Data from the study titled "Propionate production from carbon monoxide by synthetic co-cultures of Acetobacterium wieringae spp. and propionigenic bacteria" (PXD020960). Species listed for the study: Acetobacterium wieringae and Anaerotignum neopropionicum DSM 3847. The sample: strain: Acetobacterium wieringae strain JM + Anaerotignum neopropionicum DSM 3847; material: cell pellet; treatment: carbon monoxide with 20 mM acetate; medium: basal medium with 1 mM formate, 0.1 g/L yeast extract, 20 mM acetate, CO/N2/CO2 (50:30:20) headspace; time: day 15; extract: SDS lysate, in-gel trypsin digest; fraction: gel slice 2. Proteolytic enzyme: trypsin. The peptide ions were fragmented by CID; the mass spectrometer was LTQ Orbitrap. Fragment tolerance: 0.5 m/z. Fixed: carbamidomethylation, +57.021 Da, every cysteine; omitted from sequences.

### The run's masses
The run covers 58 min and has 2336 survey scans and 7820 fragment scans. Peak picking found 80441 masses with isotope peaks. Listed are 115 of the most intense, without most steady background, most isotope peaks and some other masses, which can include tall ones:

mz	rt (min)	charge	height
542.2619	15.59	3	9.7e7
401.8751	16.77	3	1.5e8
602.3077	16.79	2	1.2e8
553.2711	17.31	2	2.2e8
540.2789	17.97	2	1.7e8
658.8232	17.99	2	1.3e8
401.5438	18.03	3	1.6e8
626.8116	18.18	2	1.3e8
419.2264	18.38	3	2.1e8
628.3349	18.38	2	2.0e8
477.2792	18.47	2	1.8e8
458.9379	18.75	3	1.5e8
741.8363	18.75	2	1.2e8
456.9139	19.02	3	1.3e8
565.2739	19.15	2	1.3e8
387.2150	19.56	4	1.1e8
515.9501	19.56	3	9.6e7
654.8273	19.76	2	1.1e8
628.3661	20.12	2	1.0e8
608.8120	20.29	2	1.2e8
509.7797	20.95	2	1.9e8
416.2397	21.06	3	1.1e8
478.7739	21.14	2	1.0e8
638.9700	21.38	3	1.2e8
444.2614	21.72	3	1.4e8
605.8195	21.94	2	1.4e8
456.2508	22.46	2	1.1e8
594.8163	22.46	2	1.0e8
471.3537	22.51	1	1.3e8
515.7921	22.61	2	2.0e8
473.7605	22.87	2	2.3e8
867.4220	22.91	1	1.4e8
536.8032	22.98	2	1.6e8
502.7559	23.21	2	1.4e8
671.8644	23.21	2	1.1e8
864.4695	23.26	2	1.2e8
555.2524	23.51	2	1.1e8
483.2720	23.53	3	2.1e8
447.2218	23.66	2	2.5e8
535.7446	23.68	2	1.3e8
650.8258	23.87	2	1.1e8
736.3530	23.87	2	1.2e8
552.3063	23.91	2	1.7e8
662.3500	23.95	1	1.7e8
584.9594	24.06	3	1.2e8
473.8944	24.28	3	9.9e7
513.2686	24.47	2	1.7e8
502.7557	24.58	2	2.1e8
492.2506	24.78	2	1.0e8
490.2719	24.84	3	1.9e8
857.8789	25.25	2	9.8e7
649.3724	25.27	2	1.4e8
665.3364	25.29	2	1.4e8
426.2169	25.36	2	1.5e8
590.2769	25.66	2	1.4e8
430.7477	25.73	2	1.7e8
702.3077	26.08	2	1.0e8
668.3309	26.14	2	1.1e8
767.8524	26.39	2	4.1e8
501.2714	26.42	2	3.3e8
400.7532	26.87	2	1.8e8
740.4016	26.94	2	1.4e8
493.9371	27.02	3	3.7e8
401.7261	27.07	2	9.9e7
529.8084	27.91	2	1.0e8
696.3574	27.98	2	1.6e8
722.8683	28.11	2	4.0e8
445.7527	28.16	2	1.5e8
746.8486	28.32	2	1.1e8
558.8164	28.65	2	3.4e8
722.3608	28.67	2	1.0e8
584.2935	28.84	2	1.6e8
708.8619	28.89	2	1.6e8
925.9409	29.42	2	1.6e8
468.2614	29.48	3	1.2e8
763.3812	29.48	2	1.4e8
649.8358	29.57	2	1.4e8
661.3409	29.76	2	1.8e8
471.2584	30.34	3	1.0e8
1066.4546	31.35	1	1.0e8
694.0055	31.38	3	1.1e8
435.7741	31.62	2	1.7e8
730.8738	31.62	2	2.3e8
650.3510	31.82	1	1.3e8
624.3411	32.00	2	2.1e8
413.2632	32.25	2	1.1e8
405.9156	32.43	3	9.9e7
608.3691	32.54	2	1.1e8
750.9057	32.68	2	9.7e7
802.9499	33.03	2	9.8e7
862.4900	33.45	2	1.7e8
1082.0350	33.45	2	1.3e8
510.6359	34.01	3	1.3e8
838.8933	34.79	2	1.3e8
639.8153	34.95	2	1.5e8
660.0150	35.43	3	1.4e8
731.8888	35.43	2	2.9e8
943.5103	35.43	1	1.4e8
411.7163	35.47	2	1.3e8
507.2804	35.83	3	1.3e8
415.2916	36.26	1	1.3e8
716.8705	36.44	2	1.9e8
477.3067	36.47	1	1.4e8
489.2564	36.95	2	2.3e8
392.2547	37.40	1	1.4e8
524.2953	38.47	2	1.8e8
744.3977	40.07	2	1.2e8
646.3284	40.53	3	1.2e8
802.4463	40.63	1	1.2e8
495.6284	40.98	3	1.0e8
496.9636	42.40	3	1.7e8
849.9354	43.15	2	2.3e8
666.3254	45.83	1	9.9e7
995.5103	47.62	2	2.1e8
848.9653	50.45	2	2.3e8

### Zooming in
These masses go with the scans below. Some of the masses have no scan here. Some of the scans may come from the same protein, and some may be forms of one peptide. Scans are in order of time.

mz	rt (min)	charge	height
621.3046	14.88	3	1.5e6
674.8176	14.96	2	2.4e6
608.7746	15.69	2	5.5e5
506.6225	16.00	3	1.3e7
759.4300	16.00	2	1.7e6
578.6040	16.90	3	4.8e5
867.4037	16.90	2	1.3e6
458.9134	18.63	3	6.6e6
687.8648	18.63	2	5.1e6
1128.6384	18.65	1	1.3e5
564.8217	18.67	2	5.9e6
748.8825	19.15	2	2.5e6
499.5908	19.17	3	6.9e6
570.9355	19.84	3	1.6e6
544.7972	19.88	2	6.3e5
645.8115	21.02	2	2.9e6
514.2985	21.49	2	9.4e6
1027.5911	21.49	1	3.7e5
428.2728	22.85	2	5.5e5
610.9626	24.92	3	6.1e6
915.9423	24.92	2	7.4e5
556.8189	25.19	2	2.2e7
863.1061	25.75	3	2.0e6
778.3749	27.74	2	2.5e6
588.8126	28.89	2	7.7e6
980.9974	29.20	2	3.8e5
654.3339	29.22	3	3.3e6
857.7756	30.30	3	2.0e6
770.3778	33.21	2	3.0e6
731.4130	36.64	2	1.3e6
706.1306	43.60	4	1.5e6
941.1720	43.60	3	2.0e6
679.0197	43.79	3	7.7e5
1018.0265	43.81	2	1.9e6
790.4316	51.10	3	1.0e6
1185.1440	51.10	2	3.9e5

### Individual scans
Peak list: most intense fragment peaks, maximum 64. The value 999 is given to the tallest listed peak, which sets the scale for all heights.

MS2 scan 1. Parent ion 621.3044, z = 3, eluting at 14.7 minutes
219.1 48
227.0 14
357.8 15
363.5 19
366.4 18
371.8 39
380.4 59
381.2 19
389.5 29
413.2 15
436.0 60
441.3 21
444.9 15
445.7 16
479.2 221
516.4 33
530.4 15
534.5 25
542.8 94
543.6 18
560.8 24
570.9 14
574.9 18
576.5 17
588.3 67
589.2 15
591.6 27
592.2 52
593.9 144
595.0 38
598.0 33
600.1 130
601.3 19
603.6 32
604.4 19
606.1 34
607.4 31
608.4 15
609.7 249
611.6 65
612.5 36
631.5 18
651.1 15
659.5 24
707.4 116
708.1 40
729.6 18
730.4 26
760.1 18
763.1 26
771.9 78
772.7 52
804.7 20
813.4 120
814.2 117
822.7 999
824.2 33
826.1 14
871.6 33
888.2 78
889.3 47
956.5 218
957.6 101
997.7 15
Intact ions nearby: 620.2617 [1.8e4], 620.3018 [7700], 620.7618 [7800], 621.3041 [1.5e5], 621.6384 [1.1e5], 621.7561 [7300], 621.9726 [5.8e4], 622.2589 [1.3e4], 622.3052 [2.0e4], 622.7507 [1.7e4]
Assignments: 516.4 -> y_5 | 730.4 -> y_7 +VD | 956.5 -> y_9 +PE | 479.2 -> y_9^2 | 542.8 -> y_10^2 +Q | 707.4 -> y_13^2 +NNT | 771.9 -> y_14^2 +E | 822.7 -> y_15^2 +T | 219.1 -> b_2 +AM[Oxidation] | 813.4 -> y_15-H2O^2 | 957.6 -> y_9+i
Call: AM[Oxidation]TENNTQPEVDAAVKK [99%]

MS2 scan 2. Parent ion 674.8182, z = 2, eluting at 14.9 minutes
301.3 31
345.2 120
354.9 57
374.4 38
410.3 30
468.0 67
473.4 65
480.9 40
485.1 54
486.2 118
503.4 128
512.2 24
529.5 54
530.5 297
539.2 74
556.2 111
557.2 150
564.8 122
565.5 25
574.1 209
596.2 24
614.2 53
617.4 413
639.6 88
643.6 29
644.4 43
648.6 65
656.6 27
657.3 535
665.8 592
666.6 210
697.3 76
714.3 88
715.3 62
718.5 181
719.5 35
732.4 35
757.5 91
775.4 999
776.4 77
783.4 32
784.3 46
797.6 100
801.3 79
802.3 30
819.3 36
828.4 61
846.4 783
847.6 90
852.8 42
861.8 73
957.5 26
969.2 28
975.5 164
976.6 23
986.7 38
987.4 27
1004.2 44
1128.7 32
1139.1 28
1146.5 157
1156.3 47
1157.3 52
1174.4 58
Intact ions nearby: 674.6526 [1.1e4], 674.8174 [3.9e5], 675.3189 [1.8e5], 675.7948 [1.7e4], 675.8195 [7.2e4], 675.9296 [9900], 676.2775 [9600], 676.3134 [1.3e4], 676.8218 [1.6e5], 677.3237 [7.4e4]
Assignments: 345.2 -> y_3 +GLR | 473.4 -> y_4 +Q | 530.5 -> y_5 +G | 617.4 -> y_6 +S | 718.5 -> y_7 +T | 775.4 -> y_8 +G | 846.4 -> y_9 +A | 975.5 -> y_10 +E | 1146.5 -> y_12 +GN | 639.6 -> y_13^2 +M | 503.4 -> b_5 | 732.4 -> b_8 +AGT | 819.3 -> b_9 +S | 1174.4 -> b_13 | 828.4 -> y_9-H2O | 957.5 -> y_10-H2O | 564.8 -> y_12-H2O^2 | 485.1 -> b_5-H2O | 486.2 -> b_5-NH3 | 556.2 -> b_6-H2O | 557.2 -> b_6-NH3 | 614.2 -> b_7-NH3 | 714.3 -> b_8-H2O | 801.3 -> b_9-H2O | 987.4 -> b_11-NH3 | 574.1 -> b_6 or y_12^2 | 665.8 -> p-H2O^2 | 719.5 -> y_7+i | 776.4 -> y_8+i | 847.6 -> y_9+i | 976.6 -> y_10+i
Call: AMGNEAGTSGQGLR [99%]

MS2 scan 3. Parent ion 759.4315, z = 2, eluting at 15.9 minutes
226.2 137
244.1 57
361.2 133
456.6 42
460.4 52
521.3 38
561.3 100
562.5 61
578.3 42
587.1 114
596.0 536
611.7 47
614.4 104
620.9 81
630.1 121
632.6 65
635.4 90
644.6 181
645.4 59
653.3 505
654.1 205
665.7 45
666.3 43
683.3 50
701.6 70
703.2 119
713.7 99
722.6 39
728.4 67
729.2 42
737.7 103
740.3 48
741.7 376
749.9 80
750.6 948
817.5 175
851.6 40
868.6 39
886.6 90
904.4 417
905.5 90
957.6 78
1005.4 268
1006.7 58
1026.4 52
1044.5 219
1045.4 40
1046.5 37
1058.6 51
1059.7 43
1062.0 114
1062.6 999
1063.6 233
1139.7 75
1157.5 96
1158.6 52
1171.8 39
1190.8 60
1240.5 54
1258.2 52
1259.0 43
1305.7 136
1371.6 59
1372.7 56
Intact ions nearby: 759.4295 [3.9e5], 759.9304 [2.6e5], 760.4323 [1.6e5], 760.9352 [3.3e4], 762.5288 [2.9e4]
Assignments: 361.2 -> y_3 +TIK | 460.4 -> y_4 +V | 561.3 -> y_5 +T | 632.6 -> y_6 +A | 817.5 -> y_8 +GQ | 904.4 -> y_9 +S | 1005.4 -> y_10 +T | 1062.6 -> y_11 +G | 1190.8 -> y_12 +K | 596.0 -> y_12^2 | 1305.7 -> y_13 +D | 653.3 -> y_13^2 | 703.2 -> y_14^2 +V | 614.4 -> b_6 | 886.6 -> b_9 +SGQ | 957.6 -> b_10 +A | 1058.6 -> b_11 +T | 1157.5 -> b_12 +V | 630.1 -> b_13^2 +T | 1371.6 -> b_14 +I | 1044.5 -> y_11-H2O | 587.1 -> y_12-H2O^2 | 644.6 -> y_13-H2O^2 | 683.3 -> b_7-H2O | 740.3 -> b_8-H2O | 868.6 -> b_9-H2O | 1139.7 -> b_12-H2O | 1240.5 -> b_13-H2O | 750.6 -> p-H2O^2 | 905.5 -> y_9+i | 1045.4 -> y_11-H2O+i | 1059.7 -> b_11+i | 1063.6 -> y_11+i | 1158.6 -> b_12+i | 1372.7 -> b_14+i
Call: IVDKGTSGQATVTIK [99%]

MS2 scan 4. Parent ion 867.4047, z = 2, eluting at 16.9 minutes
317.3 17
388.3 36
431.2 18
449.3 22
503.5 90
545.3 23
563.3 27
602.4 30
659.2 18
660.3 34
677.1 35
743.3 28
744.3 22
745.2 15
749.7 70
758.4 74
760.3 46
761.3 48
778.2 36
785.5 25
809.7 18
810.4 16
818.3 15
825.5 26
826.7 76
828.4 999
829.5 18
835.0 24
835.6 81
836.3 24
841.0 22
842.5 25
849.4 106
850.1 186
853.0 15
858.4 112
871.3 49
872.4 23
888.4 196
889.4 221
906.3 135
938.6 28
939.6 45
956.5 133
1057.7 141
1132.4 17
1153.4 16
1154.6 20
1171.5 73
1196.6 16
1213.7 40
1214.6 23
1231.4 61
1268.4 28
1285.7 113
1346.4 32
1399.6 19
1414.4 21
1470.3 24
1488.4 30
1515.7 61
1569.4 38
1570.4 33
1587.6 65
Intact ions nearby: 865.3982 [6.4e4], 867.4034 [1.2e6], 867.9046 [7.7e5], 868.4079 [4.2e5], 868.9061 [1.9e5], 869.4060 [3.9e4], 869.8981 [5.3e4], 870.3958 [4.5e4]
Against scan 1, the neutral mass is about 128.10 Da lighter. Shifted by that mass, divided by the ion's charge: that scan's y_5 to 388.3 (y_4 here), y_7 to 602.4 (y_6 here), y_9 to 828.4 (y_8 here), y_15^2 to 758.4 (y_14^2 here).
Assignments: 317.3 -> y_3 +AVK | 388.3 -> y_4 +A | 503.5 -> y_5 +D | 602.4 -> y_6 +V | 828.4 -> y_8 +PE | 956.5 -> y_9 +Q | 1057.7 -> y_10 +T | 1171.5 -> y_11 +N | 1285.7 -> y_12 +N | 1515.7 -> y_14 +TE | 758.4 -> y_14^2 | 449.3 -> b_4 | 563.3 -> b_5 +N | 677.1 -> b_6 +N | 778.2 -> b_7 +T | 906.3 -> b_8 +Q | 1132.4 -> b_10 +PE | 1231.4 -> b_11 +V | 1346.4 -> b_12 +D | 1587.6 -> b_15 +AAV | 810.4 -> y_8-H2O | 939.6 -> y_9-NH3 | 1154.6 -> y_11-NH3 | 431.2 -> b_4-H2O | 545.3 -> b_5-H2O | 659.2 -> b_6-H2O | 660.3 -> b_6-NH3 | 760.3 -> b_7-H2O | 761.3 -> b_7-NH3 | 888.4 -> b_8-H2O | 889.4 -> b_8-NH3 | 1213.7 -> b_11-H2O | 1399.6 -> b_13-H2O | 858.4 -> p-H2O^2 | 829.5 -> y_8+i
Call: AM[Oxidation]TENNTQPEVDAAVK [99%]

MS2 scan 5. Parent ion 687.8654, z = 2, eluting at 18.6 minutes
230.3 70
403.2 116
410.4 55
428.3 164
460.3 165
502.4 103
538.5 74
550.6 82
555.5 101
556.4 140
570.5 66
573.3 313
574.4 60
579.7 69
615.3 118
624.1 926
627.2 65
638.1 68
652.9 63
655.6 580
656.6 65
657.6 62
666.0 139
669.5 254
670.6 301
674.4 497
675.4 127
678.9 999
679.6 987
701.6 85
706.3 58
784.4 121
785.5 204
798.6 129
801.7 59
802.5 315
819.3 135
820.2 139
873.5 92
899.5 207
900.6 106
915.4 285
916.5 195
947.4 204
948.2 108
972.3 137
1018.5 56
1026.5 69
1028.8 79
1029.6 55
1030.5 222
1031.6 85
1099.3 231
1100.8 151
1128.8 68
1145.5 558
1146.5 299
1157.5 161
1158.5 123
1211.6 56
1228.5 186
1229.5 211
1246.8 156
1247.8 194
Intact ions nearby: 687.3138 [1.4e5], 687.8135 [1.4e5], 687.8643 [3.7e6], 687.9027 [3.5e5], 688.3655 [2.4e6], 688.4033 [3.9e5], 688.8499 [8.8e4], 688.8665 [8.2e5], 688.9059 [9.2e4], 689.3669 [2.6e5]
Assignments: 403.2 -> y_4 | 502.4 -> y_5 +V | 674.4 -> y_7 +TA | 802.5 -> y_8 +Q | 915.4 -> y_9 +L | 1030.5 -> y_10 +D | 1145.5 -> y_11 +D | 230.3 -> b_2 +TK | 460.3 -> b_4 +DD | 873.5 -> b_8 | 1157.5 -> b_11 +VNA | 1228.5 -> b_12 +A | 1211.6 -> b_12-NH3 | 555.5 -> b_5-H2O or y_6-H2O | 556.4 -> b_5-NH3 or y_6-NH3 | 573.3 -> y_6 or b_5 | 784.4 -> b_7-H2O or y_8-H2O | 678.9 -> p-H2O^2 | 675.4 -> y_7+i | 916.5 -> y_9+i | 1031.6 -> y_10+i | 1146.5 -> y_11+i | 1158.5 -> b_11+i
Call: TKDDLQTAVNAAK [99%]

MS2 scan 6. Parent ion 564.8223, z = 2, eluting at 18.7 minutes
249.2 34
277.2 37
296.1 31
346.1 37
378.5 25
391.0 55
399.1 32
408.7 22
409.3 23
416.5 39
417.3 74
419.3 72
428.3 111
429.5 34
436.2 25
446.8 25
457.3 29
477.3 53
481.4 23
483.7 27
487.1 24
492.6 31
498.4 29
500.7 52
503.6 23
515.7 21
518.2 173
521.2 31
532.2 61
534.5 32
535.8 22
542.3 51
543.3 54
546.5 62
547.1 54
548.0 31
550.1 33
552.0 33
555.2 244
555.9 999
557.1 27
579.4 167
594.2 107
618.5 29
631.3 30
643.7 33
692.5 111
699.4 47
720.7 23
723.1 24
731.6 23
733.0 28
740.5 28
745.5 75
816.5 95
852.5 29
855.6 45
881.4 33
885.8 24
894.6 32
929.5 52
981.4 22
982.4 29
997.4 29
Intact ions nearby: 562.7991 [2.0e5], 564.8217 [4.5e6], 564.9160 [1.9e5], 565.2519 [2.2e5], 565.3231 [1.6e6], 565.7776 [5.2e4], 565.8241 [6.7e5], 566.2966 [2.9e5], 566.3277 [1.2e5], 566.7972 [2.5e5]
Assignments: 346.1 -> y_3 +AQK | 417.3 -> y_4 +A | 518.2 -> y_5 +T | 745.5 -> y_7 +NI | 816.5 -> y_8 +A | 929.5 -> y_9 +I | 498.4 -> b_5 | 594.2 -> b_6-NH3 | 555.9 -> p-H2O^2
Call: QAIANITAAQK [99%]

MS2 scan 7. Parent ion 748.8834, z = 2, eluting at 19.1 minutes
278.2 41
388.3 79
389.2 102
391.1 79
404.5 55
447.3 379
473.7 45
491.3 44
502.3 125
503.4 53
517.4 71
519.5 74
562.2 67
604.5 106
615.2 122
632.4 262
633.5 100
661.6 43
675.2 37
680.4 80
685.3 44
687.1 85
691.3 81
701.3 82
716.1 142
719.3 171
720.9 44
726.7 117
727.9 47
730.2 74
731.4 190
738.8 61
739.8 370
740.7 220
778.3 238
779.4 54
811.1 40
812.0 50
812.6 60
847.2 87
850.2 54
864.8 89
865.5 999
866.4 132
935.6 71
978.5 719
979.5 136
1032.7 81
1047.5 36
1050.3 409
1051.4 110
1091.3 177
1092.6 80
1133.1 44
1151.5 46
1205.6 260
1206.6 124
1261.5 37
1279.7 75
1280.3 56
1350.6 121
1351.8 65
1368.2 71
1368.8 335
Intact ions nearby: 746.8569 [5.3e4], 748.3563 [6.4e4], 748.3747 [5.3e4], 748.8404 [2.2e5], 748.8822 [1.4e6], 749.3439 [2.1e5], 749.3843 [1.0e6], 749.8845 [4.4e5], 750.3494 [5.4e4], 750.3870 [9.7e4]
Assignments: 447.3 -> y_4 | 562.2 -> y_5 +D | 691.3 -> y_6 +E | 778.3 -> y_7 +S | 865.5 -> y_8 +S | 978.5 -> y_9 +I | 1205.6 -> y_11 +NL | 1368.8 -> y_12 +Y | 519.5 -> b_4 | 632.4 -> b_5 +I | 719.3 -> b_6 +S | 935.6 -> b_8 +SE | 1050.3 -> b_9 +D | 1151.5 -> b_10 +T | 1279.7 -> b_11 +Q | 1350.6 -> b_12 +A | 388.3 -> b_3-H2O | 389.2 -> b_3-NH3 | 502.3 -> b_4-NH3 | 615.2 -> b_5-NH3 | 701.3 -> b_6-H2O | 1032.7 -> b_9-H2O | 1261.5 -> b_11-H2O | 491.3 -> a_4 | 604.5 -> a_5 | 739.8 -> p-H2O^2 | 503.4 -> b_4-NH3+i | 633.5 -> b_5+i | 779.4 -> y_7+i | 866.4 -> y_8+i | 979.5 -> y_9+i | 1051.4 -> b_9+i | 1206.6 -> y_11+i
Call: KYNLISSEDTQAK [99%]

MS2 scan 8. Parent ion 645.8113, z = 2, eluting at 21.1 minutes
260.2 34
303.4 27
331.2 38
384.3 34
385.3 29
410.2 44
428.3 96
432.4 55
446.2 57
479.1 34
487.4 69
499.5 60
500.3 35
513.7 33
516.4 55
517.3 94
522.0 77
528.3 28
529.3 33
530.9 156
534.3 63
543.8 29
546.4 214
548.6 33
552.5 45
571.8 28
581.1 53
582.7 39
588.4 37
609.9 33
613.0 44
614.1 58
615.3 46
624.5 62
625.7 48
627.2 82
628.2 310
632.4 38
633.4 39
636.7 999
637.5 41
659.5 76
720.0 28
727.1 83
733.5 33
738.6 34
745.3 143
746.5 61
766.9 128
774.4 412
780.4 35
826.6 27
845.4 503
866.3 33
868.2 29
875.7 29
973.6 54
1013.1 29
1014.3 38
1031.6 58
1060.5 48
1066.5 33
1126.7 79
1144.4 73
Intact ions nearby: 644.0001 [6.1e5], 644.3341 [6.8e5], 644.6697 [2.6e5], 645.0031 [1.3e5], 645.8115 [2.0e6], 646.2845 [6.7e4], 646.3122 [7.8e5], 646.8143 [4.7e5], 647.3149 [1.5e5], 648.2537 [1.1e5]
Assignments: 260.2 -> y_2 +LK | 331.2 -> y_3 +A | 432.4 -> y_4 +T | 546.4 -> y_5 +N | 659.5 -> y_6 +I | 774.4 -> y_7 +D | 845.4 -> y_8 +A | 973.6 -> y_9 +Q | 530.9 -> y_10^2 +S | 446.2 -> b_4 | 517.3 -> b_5 +A | 632.4 -> b_6 +D | 745.3 -> b_7 +I | 1031.6 -> b_10 +NTA | 1144.4 -> b_11 +L | 528.3 -> y_5-H2O | 529.3 -> y_5-NH3 | 428.3 -> b_4-H2O | 615.3 -> b_6-NH3 | 727.1 -> b_7-H2O | 1126.7 -> b_11-H2O | 636.7 -> p-H2O^2
Call: DDSQADINTALK [99%]

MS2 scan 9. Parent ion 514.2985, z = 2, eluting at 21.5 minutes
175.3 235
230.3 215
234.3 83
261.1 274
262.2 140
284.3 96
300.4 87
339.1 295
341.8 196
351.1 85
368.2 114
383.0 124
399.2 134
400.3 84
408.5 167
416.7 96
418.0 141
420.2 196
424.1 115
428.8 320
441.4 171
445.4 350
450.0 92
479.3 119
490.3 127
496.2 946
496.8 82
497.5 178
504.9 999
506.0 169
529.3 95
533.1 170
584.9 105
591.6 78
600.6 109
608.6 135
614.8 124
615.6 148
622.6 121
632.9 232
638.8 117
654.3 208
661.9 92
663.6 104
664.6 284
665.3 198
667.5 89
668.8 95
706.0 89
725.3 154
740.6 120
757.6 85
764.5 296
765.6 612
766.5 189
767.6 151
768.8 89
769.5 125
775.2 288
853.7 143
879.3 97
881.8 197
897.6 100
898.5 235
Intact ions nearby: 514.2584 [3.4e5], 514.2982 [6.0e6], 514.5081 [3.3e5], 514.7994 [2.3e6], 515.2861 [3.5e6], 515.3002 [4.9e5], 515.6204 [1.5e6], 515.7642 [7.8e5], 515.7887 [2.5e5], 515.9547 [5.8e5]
Assignments: 175.3 -> y_1 +R | 445.4 -> y_4 +AAQ | 615.6 -> y_6 +VA | 300.4 -> b_3 +AVE | 654.3 -> b_7 | 853.7 -> b_9 +AQ | 504.9 -> p-H2O^2
Call: AVELVAAAQR [95%]

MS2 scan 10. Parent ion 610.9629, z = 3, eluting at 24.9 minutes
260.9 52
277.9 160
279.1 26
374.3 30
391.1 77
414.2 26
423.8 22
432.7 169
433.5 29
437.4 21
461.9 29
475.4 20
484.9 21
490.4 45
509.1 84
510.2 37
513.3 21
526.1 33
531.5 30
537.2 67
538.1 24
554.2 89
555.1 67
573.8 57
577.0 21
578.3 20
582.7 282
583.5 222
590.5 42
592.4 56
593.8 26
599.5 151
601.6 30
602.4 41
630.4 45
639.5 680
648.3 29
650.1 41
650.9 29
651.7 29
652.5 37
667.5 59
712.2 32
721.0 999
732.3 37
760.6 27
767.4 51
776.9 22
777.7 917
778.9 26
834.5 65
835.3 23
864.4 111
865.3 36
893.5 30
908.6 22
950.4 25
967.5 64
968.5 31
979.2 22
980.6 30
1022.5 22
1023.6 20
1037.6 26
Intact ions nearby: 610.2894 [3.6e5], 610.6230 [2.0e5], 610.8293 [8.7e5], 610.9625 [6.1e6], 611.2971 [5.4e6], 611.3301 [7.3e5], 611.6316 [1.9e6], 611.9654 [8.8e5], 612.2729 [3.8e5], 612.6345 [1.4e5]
Assignments: 652.5 -> y_6 | 767.4 -> y_7 +D | 864.4 -> y_8 +P | 432.7 -> y_8^2 | 582.7 -> y_11^2 +GKD | 639.5 -> y_12^2 +L | 721.0 -> y_13^2 +Y | 777.7 -> y_14^2 +L | 391.1 -> b_3 +YNL | 667.5 -> b_5 +YL | 967.5 -> b_8 +GKD | 277.9 -> b_2 or b_4^2 | 554.2 -> b_4 or y_10^2 | 865.3 -> y_8+i | 968.5 -> b_8+i
Call: YNLYLGKDPDDTTSTK [99%]

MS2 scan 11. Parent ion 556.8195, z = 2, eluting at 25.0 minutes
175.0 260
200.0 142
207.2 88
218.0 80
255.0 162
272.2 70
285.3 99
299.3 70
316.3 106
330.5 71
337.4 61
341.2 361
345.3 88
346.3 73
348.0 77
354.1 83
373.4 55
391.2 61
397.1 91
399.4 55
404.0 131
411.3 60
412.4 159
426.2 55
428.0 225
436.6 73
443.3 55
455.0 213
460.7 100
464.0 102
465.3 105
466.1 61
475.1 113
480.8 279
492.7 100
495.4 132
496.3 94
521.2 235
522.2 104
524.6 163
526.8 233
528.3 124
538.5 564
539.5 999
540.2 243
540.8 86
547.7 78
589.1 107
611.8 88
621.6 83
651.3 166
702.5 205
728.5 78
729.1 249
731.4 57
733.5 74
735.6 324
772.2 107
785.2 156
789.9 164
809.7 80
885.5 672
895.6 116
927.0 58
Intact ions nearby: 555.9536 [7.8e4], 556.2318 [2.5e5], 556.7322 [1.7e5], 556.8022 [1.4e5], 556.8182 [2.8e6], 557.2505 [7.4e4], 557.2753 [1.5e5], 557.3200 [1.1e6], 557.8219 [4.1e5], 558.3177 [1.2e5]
Assignments: 218.0 -> y_2 +AK | 772.2 -> y_8 | 885.5 -> y_9 +I | 341.2 -> b_3 +NII | 895.6 -> b_9 | 411.3 -> b_4-NH3 | 200.0 -> a_2 or y_2-H2O
Call: NIISPGAIEAK [45%]

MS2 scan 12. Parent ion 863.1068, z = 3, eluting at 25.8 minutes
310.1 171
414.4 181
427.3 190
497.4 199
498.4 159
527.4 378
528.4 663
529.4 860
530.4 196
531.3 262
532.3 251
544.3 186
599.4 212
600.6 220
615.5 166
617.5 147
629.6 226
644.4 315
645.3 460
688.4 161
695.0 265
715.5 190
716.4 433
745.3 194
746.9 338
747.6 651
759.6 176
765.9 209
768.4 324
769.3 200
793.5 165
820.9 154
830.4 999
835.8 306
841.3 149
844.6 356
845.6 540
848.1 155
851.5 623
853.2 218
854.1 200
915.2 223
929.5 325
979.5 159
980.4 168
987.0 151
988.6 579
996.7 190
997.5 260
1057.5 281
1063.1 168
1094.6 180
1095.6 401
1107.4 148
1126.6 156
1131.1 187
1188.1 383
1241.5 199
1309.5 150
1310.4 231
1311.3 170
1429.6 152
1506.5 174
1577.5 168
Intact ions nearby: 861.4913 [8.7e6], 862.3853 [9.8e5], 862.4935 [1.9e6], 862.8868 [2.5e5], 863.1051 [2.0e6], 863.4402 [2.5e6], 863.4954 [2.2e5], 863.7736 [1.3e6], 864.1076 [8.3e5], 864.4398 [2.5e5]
Assignments: 544.3 -> y_5 | 615.5 -> y_6 +A | 716.4 -> y_7 +T | 830.4 -> y_8 +N | 929.5 -> y_9 +V | 1057.5 -> y_10 +Q | 529.4 -> y_10^2 | 915.2 -> y_17^2 | 988.6 -> y_18^2 +M[Oxidation] | 1131.1 -> y_21^2 +ANV | 1188.1 -> y_22^2 +D | 1429.6 -> b_13 | 715.5 -> b_13^2 | 765.9 -> b_14^2 +T | 987.0 -> b_18^2 | 1107.4 -> b_21^2 +AVA | 979.5 -> y_18-H2O^2 | 310.1 -> b_3-H2O | 820.9 -> b_15-H2O^2 | 1063.1 -> b_20-H2O^2
Call: VLDANVM[Oxidation]DPDKSQTQVNTAVANIK [99%]

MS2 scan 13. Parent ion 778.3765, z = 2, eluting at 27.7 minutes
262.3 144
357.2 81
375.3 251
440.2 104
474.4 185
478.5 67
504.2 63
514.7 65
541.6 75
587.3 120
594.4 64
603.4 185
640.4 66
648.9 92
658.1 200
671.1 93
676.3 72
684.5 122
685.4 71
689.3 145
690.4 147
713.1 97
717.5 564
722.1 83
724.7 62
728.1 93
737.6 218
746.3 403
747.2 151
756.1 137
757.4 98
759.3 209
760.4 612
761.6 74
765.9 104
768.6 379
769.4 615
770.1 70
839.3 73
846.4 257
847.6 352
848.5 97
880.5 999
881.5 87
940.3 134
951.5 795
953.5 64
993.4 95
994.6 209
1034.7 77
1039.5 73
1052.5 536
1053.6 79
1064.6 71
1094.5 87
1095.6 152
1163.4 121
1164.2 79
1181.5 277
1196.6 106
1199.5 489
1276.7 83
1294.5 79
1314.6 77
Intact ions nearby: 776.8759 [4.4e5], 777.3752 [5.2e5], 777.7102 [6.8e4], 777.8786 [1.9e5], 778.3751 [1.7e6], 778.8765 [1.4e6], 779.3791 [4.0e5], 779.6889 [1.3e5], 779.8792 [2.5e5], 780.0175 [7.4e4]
Assignments: 262.3 -> y_2 +SR | 375.3 -> y_3 +L | 474.4 -> y_4 +V | 603.4 -> y_5 +E | 717.5 -> y_6 +N | 880.5 -> y_7 +Y | 951.5 -> y_8 +A | 1052.5 -> y_9 +T | 1199.5 -> y_10 +M[Oxidation] | 1314.6 -> y_11 +D | 722.1 -> y_13^2 +GA | 357.2 -> b_4 | 504.2 -> b_5 +M[Oxidation] | 676.3 -> b_7 +TA | 839.3 -> b_8 +Y | 953.5 -> b_9 +N | 1181.5 -> b_11 +EV | 1294.5 -> b_12 +L | 1034.7 -> y_9-H2O | 684.5 -> y_12-H2O^2 | 713.1 -> y_13-H2O^2 | 587.3 -> b_6-H2O | 1064.6 -> b_10-H2O | 1163.4 -> b_11-H2O | 1276.7 -> b_12-H2O | 658.1 -> y_11^2 or b_7-H2O | 769.4 -> p-H2O^2 | 881.5 -> y_7+i | 1053.6 -> y_9+i | 1164.2 -> b_11-H2O+i
Call: LGADM[Oxidation]TAYNEVLSR [99%]

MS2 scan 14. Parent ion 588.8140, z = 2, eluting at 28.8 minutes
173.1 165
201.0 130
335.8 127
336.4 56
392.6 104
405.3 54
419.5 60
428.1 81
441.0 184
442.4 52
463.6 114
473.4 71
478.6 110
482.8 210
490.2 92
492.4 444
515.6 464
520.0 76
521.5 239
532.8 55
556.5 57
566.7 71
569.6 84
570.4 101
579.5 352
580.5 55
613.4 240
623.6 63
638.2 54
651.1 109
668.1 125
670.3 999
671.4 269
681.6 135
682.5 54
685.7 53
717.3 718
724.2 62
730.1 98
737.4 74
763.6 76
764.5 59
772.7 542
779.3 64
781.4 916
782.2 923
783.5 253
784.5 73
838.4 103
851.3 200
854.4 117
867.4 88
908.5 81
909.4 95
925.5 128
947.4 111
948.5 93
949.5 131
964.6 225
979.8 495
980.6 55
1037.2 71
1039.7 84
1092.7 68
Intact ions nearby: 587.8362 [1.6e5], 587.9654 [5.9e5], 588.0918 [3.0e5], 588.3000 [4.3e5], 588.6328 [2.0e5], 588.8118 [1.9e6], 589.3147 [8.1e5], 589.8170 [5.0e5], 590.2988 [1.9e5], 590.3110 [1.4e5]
Assignments: 492.4 -> y_4 | 737.4 -> y_6 +NM | 851.3 -> y_7 +N | 964.6 -> y_8 +L | 482.8 -> y_8^2 | 782.2 -> b_7 | 579.5 -> p-H2O^2
Call: LVLNNMPGYR [99%]

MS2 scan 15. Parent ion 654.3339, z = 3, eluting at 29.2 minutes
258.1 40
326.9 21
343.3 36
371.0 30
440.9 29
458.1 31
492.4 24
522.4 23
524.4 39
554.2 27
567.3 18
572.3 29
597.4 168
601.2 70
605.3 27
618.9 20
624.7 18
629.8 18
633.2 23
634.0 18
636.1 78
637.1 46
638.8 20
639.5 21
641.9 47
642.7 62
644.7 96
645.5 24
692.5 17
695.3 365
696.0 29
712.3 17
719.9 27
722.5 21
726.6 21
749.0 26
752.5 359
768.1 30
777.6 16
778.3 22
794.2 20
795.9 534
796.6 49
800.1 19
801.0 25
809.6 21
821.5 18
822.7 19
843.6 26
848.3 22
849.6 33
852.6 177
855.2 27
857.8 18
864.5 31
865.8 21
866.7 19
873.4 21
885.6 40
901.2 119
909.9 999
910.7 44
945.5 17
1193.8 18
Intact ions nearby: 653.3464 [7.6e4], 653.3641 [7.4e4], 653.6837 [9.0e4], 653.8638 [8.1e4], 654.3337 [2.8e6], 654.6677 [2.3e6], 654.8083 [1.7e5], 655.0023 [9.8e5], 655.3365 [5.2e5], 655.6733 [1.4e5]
Assignments: 524.4 -> y_4 | 855.2 -> y_7 +ESD | 597.4 -> y_10^2 +PLK | 695.3 -> y_12^2 +PV | 752.5 -> y_13^2 +N | 795.9 -> y_14^2 +S | 852.6 -> y_15^2 +L | 909.9 -> y_16^2 +D | 371.0 -> b_4 | 458.1 -> b_5 +S | 572.3 -> b_6 +N | 901.2 -> y_16-H2O^2 or y_16-NH3^2
Call: AADLSNPVPLKESDFTEK [99%]

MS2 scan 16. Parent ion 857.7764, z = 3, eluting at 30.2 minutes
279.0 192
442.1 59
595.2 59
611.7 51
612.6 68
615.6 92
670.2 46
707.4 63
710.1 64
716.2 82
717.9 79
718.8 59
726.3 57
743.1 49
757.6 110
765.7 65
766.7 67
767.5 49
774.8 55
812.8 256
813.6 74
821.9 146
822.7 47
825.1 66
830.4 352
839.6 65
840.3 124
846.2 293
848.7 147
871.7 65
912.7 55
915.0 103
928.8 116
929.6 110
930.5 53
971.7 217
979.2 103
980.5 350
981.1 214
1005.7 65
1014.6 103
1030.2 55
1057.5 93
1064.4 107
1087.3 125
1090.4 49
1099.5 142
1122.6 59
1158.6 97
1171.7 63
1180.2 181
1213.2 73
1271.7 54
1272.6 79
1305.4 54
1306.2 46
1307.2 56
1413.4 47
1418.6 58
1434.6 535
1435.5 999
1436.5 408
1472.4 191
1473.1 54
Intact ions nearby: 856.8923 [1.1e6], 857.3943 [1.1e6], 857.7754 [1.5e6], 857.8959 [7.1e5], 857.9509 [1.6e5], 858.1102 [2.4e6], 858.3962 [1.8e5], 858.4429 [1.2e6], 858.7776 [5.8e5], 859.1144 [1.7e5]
Relative to scan 12, this peptide measures about 15.99 Da lighter. Shared peaks include that scan's y_6, y_7, y_8, y_10 and y_17^2. Moved by the same mass, divided by the ion's charge: scan 12's b_13^2 to 707.4, b_14^2 to 757.6, b_18^2 to 979.2, b_21^2 to 1099.5, y_18^2 to 980.5.
Assignments: 615.6 -> y_6 | 716.2 -> y_7 +T | 830.4 -> y_8 +N | 1057.5 -> y_10 +QV | 1158.6 -> y_11 +T | 915.0 -> y_17^2 | 980.5 -> y_18^2 +M | 1030.2 -> y_19^2 +V | 1087.3 -> y_20^2 +N | 1122.6 -> y_21^2 +A | 1180.2 -> y_22^2 +D | 707.4 -> b_13^2 | 757.6 -> b_14^2 +T | 821.9 -> b_15^2 +Q | 871.7 -> b_16^2 +V | 928.8 -> b_17^2 +N | 979.2 -> b_18^2 +T | 1014.6 -> b_19^2 +A | 1064.4 -> b_20^2 +V | 1099.5 -> b_21^2 +A | 1213.2 -> b_23^2 +NI | 848.7 -> y_16-H2O^2 | 971.7 -> y_18-H2O^2 | 595.2 -> b_6-NH3 | 726.3 -> b_7-NH3 | 840.3 -> b_8-H2O | 812.8 -> b_15-H2O^2 | 1005.7 -> b_19-H2O^2
Call: VLDANVMDPDKSQTQVNTAVANIK [99%]

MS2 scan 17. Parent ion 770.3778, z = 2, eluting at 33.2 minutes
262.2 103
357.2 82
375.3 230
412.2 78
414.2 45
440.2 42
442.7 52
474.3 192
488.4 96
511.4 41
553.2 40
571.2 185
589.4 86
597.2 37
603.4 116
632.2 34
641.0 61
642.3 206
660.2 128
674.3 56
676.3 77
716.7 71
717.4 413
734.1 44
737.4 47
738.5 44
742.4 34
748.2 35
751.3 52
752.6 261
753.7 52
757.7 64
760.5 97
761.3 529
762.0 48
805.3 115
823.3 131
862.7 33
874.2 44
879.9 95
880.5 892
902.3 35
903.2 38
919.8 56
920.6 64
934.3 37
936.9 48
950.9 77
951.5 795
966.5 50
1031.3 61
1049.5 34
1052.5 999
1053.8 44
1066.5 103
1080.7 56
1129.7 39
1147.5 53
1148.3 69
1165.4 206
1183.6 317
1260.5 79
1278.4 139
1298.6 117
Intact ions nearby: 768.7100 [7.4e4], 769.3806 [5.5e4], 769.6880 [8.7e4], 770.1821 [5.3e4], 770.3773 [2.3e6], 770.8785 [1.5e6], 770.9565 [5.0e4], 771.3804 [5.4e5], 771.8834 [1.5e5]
Against scan 13, this peptide measures about 16.00 Da lighter. The peaks in common include scan 13's y_2, y_3, y_4, y_5, y_6, y_7, y_8 and y_9. Moved by the same mass: scan 13's b_5 to 488.4, b_7 to 660.2, b_8 to 823.3, b_11 to 1165.4, y_10 to 1183.6.
Assignments: 262.2 -> y_2 +SR | 375.3 -> y_3 +L | 474.3 -> y_4 +V | 603.4 -> y_5 +E | 717.4 -> y_6 +N | 880.5 -> y_7 +Y | 951.5 -> y_8 +A | 1052.5 -> y_9 +T | 1183.6 -> y_10 +M | 1298.6 -> y_11 +D | 357.2 -> b_4 | 488.4 -> b_5 +M | 589.4 -> b_6 +T | 660.2 -> b_7 +A | 823.3 -> b_8 +Y | 1066.5 -> b_10 +NE | 1165.4 -> b_11 +V | 571.2 -> b_6-H2O | 642.3 -> b_7-H2O | 805.3 -> b_8-H2O | 1049.5 -> b_10-NH3 | 1147.5 -> b_11-H2O | 1260.5 -> b_12-H2O | 761.3 -> p-H2O^2
Call: LGADMTAYNEVLSR [99%]

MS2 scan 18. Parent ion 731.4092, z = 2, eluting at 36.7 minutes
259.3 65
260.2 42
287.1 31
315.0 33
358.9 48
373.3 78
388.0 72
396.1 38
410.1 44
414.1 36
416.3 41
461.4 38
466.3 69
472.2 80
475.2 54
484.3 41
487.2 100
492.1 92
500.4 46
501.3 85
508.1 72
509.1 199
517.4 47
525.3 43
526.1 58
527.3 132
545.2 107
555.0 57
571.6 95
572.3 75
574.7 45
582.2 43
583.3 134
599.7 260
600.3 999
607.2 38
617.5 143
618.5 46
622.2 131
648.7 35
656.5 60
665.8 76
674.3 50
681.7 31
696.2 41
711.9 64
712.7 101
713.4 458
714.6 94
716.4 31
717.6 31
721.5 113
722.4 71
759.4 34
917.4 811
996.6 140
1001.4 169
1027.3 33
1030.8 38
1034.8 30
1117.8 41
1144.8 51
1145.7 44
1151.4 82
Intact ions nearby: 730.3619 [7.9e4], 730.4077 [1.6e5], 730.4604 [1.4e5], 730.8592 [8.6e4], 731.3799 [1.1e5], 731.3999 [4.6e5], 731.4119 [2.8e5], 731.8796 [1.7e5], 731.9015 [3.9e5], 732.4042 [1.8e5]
Assignments: 475.2 -> y_4 | 622.2 -> y_5 +F | 721.5 -> y_6 +V | 917.4 -> y_8 +PV | 545.2 -> b_6 | 414.1 -> b_5-H2O | 527.3 -> b_6-H2O | 517.4 -> a_6 | 713.4 -> a_8
Call: ISSGSIPVVFDVNK [90%]

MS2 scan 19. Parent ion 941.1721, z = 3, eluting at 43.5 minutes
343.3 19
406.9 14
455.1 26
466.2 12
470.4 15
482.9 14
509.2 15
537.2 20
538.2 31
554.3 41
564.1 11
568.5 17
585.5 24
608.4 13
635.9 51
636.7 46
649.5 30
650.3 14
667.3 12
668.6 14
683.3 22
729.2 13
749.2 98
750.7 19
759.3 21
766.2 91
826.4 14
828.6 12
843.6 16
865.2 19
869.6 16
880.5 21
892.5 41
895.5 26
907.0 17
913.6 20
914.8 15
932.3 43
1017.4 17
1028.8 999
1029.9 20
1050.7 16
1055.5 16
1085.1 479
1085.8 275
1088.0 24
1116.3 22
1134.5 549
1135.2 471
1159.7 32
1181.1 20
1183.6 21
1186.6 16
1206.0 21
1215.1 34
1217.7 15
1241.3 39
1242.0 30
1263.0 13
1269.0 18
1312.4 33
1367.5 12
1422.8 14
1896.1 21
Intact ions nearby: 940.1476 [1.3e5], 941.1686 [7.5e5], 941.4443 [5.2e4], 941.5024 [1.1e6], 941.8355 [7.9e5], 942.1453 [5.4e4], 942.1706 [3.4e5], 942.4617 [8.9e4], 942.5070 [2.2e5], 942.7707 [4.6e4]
Assignments: 1159.7 -> y_11 | 1028.8 -> y_20^2 | 1085.1 -> y_21^2 +I | 1134.5 -> y_22^2 +V | 1241.3 -> y_24^2 +NV | 1312.4 -> y_26^2 +AA | 455.1 -> b_5 | 554.3 -> b_6 +V | 749.2 -> b_8-NH3 | 766.2 -> b_8 or b_16-NH3^2
Call: VVAANVVIPADGQEAIDAATEKIEAAQK [90%]

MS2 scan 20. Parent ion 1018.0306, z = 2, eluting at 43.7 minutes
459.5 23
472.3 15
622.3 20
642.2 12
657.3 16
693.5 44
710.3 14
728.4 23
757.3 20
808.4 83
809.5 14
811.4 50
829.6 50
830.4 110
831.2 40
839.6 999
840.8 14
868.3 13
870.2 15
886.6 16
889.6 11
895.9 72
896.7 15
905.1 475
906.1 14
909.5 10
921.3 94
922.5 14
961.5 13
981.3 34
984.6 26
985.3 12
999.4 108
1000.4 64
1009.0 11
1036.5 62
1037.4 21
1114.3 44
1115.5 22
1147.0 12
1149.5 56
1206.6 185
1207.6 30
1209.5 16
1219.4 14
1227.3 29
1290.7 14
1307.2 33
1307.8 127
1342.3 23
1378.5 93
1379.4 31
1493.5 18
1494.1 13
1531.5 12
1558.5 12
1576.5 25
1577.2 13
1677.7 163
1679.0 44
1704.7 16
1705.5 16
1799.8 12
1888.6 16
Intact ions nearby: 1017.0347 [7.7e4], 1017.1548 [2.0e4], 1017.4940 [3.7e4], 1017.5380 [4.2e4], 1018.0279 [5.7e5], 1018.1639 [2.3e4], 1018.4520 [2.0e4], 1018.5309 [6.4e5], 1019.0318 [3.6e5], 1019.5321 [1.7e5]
Assignments: 622.3 -> y_5 | 693.5 -> y_6 +A | 808.4 -> y_7 +D | 921.3 -> y_8 +I | 1036.5 -> y_9 +D | 1149.5 -> y_10 +L | 1206.6 -> y_11 +G | 1307.8 -> y_12 +T | 1378.5 -> y_13 +A | 1677.7 -> y_16 +PSD | 839.6 -> y_16^2 | 905.1 -> y_17^2 +M | 728.4 -> b_7 | 999.4 -> b_10 +TGL | 1114.3 -> b_11 +D | 1227.3 -> b_12 +I | 1576.5 -> b_15 +DAY | 830.4 -> y_16-H2O^2 | 895.9 -> y_17-H2O^2 | 811.4 -> b_8-H2O | 981.3 -> b_10-H2O | 809.5 -> y_7+i | 922.5 -> y_8+i | 1000.4 -> b_10+i | 1037.4 -> y_9+i | 1115.5 -> b_11+i | 1207.6 -> y_11+i | 1379.4 -> y_13+i
Call: LLMPSDATGLDIDAYQLAK [99%]

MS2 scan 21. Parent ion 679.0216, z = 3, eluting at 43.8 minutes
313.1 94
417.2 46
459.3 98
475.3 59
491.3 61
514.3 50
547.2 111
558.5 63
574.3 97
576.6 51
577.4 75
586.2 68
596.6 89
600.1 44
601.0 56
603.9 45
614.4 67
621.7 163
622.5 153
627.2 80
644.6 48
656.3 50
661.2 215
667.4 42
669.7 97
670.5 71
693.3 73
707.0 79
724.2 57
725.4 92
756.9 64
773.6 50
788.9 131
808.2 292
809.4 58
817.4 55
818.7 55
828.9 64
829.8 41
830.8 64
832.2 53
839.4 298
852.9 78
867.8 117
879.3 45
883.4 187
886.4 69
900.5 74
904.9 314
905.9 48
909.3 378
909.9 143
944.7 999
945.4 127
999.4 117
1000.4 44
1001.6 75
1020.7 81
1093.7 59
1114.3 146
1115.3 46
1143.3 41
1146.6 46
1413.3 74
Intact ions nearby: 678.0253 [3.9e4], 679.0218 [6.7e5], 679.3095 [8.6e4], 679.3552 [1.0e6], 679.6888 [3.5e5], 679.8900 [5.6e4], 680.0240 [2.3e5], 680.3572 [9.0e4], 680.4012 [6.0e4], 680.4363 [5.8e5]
The same neutral mass as scan 20, in a different charge state and at about the same time. Shared peaks include scan 20's b_10, b_11, y_6, y_7, y_16^2 and y_17^2.
Assignments: 459.3 -> y_4 | 693.3 -> y_6 +AY | 808.2 -> y_7 +D | 603.9 -> y_11^2 | 839.4 -> y_16^2 | 904.9 -> y_17^2 +M | 886.4 -> b_9 | 999.4 -> b_10 +L | 1114.3 -> b_11 +D | 614.4 -> b_12^2 +I | 788.9 -> b_15^2 +DAY | 852.9 -> b_16^2 +Q | 909.3 -> b_17^2 +L | 944.7 -> b_18^2 +A | 313.1 -> y_3-H2O | 491.3 -> b_10-H2O^2 | 900.5 -> b_17-H2O^2 | 809.4 -> y_7+i | 1000.4 -> b_10+i | 1115.3 -> b_11+i
Call: LLMPSDATGLDIDAYQLAK [99%]

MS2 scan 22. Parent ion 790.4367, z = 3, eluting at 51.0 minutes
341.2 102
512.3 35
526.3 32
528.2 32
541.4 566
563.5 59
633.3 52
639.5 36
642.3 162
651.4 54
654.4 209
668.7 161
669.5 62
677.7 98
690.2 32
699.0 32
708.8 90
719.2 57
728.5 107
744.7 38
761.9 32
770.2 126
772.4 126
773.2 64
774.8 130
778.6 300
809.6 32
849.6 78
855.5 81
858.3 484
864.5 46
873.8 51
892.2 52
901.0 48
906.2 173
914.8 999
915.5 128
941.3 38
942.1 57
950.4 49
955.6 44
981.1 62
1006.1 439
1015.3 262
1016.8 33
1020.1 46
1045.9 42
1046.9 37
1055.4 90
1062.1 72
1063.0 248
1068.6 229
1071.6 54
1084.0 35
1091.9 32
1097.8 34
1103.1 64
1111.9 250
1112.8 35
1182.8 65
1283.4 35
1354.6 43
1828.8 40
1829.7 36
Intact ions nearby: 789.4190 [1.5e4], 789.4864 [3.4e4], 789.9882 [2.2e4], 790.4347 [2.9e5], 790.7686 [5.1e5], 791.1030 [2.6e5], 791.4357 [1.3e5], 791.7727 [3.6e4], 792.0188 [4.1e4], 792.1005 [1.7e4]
Assignments: 541.4 -> y_5 | 654.4 -> y_6 +I | 651.4 -> y_12^2 | 772.4 -> y_14^2 +QI | 864.5 -> y_16^2 +QG | 950.4 -> y_18^2 +AT | 1071.6 -> y_20^2 +IE | 341.2 -> b_3 +NLI | 770.2 -> b_7 | 955.6 -> b_9 +GQ | 1068.6 -> b_10 +I | 1182.8 -> b_11 +N | 1354.6 -> b_13 +TA | 677.7 -> b_13^2 | 728.5 -> b_14^2 +T | 858.3 -> b_16^2 +EM | 1020.1 -> b_19^2 +IPI | 1055.4 -> b_20^2 +A | 1111.9 -> b_21^2 +L | 699.0 -> y_13-H2O^2 | 855.5 -> y_16-H2O^2 | 1006.1 -> y_19-H2O^2 | 633.3 -> b_12-H2O^2 | 668.7 -> b_13-H2O^2 | 849.6 -> b_16-H2O^2 | 1103.1 -> b_21-H2O^2 | 642.3 -> b_6 or b_12^2 | 906.2 -> b_17-H2O^2 or y_17-H2O^2 | 1015.3 -> y_19^2 or y_9 | 1063.0 -> y_20-H2O^2 or y_20-NH3^2
Call: NLIEATQGQINTATEMIPIALK [90%]

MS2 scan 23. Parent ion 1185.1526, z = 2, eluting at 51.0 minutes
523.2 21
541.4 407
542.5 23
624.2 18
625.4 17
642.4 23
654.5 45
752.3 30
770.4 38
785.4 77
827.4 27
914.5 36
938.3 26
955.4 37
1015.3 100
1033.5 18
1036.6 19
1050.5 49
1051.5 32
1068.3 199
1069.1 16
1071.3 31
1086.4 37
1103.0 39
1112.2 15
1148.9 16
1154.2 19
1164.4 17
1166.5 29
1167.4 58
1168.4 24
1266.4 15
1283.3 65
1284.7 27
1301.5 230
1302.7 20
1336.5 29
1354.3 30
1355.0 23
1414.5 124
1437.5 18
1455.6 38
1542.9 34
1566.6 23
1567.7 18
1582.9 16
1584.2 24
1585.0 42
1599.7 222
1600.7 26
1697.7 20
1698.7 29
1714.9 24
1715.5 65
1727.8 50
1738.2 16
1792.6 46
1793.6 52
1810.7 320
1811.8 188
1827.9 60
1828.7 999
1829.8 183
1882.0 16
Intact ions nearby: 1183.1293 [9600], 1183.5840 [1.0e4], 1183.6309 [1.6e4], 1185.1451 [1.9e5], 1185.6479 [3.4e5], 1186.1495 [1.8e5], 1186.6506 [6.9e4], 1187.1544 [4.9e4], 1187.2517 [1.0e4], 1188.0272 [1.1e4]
The same neutral mass as scan 22, in a different charge state and at about the same time. The peaks in common include scan 22's b_7, b_9, b_10, y_5, y_6 and y_20^2.
Assignments: 541.4 -> y_5 | 654.5 -> y_6 +I | 785.4 -> y_7 +M | 914.5 -> y_8 +E | 1015.3 -> y_9 +T | 1086.4 -> y_10 +A | 1301.5 -> y_12 +NT | 1414.5 -> y_13 +I | 1542.9 -> y_14 +Q | 1599.7 -> y_15 +G | 1727.8 -> y_16 +Q | 1071.3 -> y_20^2 | 770.4 -> b_7 | 827.4 -> b_8 +G | 955.4 -> b_9 +Q | 1068.3 -> b_10 +I | 1455.6 -> b_14 | 1715.5 -> b_16 +EM | 624.2 -> b_6-H2O | 752.3 -> b_7-H2O | 938.3 -> b_9-NH3 | 1050.5 -> b_10-H2O | 1164.4 -> b_11-H2O | 1266.4 -> b_12-NH3 | 1336.5 -> b_13-H2O | 1437.5 -> b_14-H2O | 1566.6 -> b_15-H2O | 1697.7 -> b_16-H2O | 1698.7 -> b_16-NH3 | 1810.7 -> b_17-H2O | 1828.7 -> y_17 or b_17 | 542.5 -> y_5+i | 1069.1 -> b_10+i | 1600.7 -> y_15+i | 1811.8 -> b_17-H2O+i
Call: NLIEATQGQINTATEMIPIALK [90%]

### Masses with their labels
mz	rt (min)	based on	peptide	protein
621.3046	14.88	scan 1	AM[Oxidation]TENNTQPEVDAAVKK	Ig domain-containing protein (A0A5D0WN88)
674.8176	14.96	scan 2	AMGNEAGTSGQGLR	Ig domain-containing protein (A0A5D0WN88)
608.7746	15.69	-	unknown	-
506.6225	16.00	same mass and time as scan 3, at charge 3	IVDKGTSGQATVTIK	Ig domain-containing protein (A0A5D0WN88)
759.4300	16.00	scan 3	IVDKGTSGQATVTIK	Ig domain-containing protein (A0A5D0WN88)
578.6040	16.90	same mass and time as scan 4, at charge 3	AM[Oxidation]TENNTQPEVDAAVK	Ig domain-containing protein (A0A5D0WN88)
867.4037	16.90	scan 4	AM[Oxidation]TENNTQPEVDAAVK	Ig domain-containing protein (A0A5D0WN88)
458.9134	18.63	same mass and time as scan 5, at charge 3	TKDDLQTAVNAAK	Ig domain-containing protein (A0A5D0WN88)
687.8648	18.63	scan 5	TKDDLQTAVNAAK	Ig domain-containing protein (A0A5D0WN88)
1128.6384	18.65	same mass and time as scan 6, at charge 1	QAIANITAAQK	Ig domain-containing protein (A0A5D0WN88)
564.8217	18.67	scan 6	QAIANITAAQK	Ig domain-containing protein (A0A5D0WN88)
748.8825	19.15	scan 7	KYNLISSEDTQAK	Ig domain-containing protein (A0A5D0WN88)
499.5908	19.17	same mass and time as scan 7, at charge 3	KYNLISSEDTQAK	Ig domain-containing protein (A0A5D0WN88)
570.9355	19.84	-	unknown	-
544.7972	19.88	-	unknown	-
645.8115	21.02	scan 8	DDSQADINTALK	Ig domain-containing protein (A0A5D0WN88)
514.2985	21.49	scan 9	AVELVAAAQR	Ig domain-containing protein (A0A5D0WN88)
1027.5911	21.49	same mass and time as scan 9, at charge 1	AVELVAAAQR	Ig domain-containing protein (A0A5D0WN88)
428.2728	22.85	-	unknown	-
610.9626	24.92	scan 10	YNLYLGKDPDDTTSTK	Ig domain-containing protein (A0A5D0WN88)
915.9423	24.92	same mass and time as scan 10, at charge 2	YNLYLGKDPDDTTSTK	Ig domain-containing protein (A0A5D0WN88)
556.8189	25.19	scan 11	NIISPGAIEAK (only a guess)	Ig domain-containing protein (A0A5D0WN88), if the peptide is right
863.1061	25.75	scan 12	VLDANVM[Oxidation]DPDKSQTQVNTAVANIK	Ig domain-containing protein (A0A5D0WN88)
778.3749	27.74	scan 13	LGADM[Oxidation]TAYNEVLSR	Ig domain-containing protein (A0A5D0WN88)
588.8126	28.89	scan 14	LVLNNMPGYR	Ig domain-containing protein (A0A5D0WN88)
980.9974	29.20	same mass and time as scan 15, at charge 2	AADLSNPVPLKESDFTEK	Ig domain-containing protein (A0A5D0WN88)
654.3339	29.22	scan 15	AADLSNPVPLKESDFTEK	Ig domain-containing protein (A0A5D0WN88)
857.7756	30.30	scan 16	VLDANVMDPDKSQTQVNTAVANIK	Ig domain-containing protein (A0A5D0WN88)
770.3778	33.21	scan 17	LGADMTAYNEVLSR	Ig domain-containing protein (A0A5D0WN88)
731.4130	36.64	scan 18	ISSGSIPVVFDVNK	Ig domain-containing protein (A0A5D0WN88)
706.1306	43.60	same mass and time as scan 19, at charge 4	VVAANVVIPADGQEAIDAATEKIEAAQK	Ig domain-containing protein (A0A5D0WN88)
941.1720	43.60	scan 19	VVAANVVIPADGQEAIDAATEKIEAAQK	Ig domain-containing protein (A0A5D0WN88)
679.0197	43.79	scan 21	LLMPSDATGLDIDAYQLAK	Ig domain-containing protein (A0A5D0WN88)
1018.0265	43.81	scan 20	LLMPSDATGLDIDAYQLAK	Ig domain-containing protein (A0A5D0WN88)
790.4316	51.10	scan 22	NLIEATQGQINTATEMIPIALK	Ig domain-containing protein (A0A5D0WN88)
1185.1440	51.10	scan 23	NLIEATQGQINTATEMIPIALK	Ig domain-containing protein (A0A5D0WN88)

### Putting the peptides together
- Scans 1, 2, 3, 4, 5, 6, 7, 8, 9, 10, 12, 13, 14, 15, 16, 17, 18, 19, 20, 21, 22 and 23: 18 peptides of Ig domain-containing protein (FXB42_07885, A0A5D0WN88, Acetobacterium wieringae). These scans cover residues 104-117, 123-132, 227-237, 280-291, 337-353, 515-542, 621-636, 657-680, 786-803, 831-840, 880-892, 909-922, 946-958, 1051-1069, 1105-1126, 1240-1253 and 1281-1295 of its 1316 residues. Scan 11 may belong here too.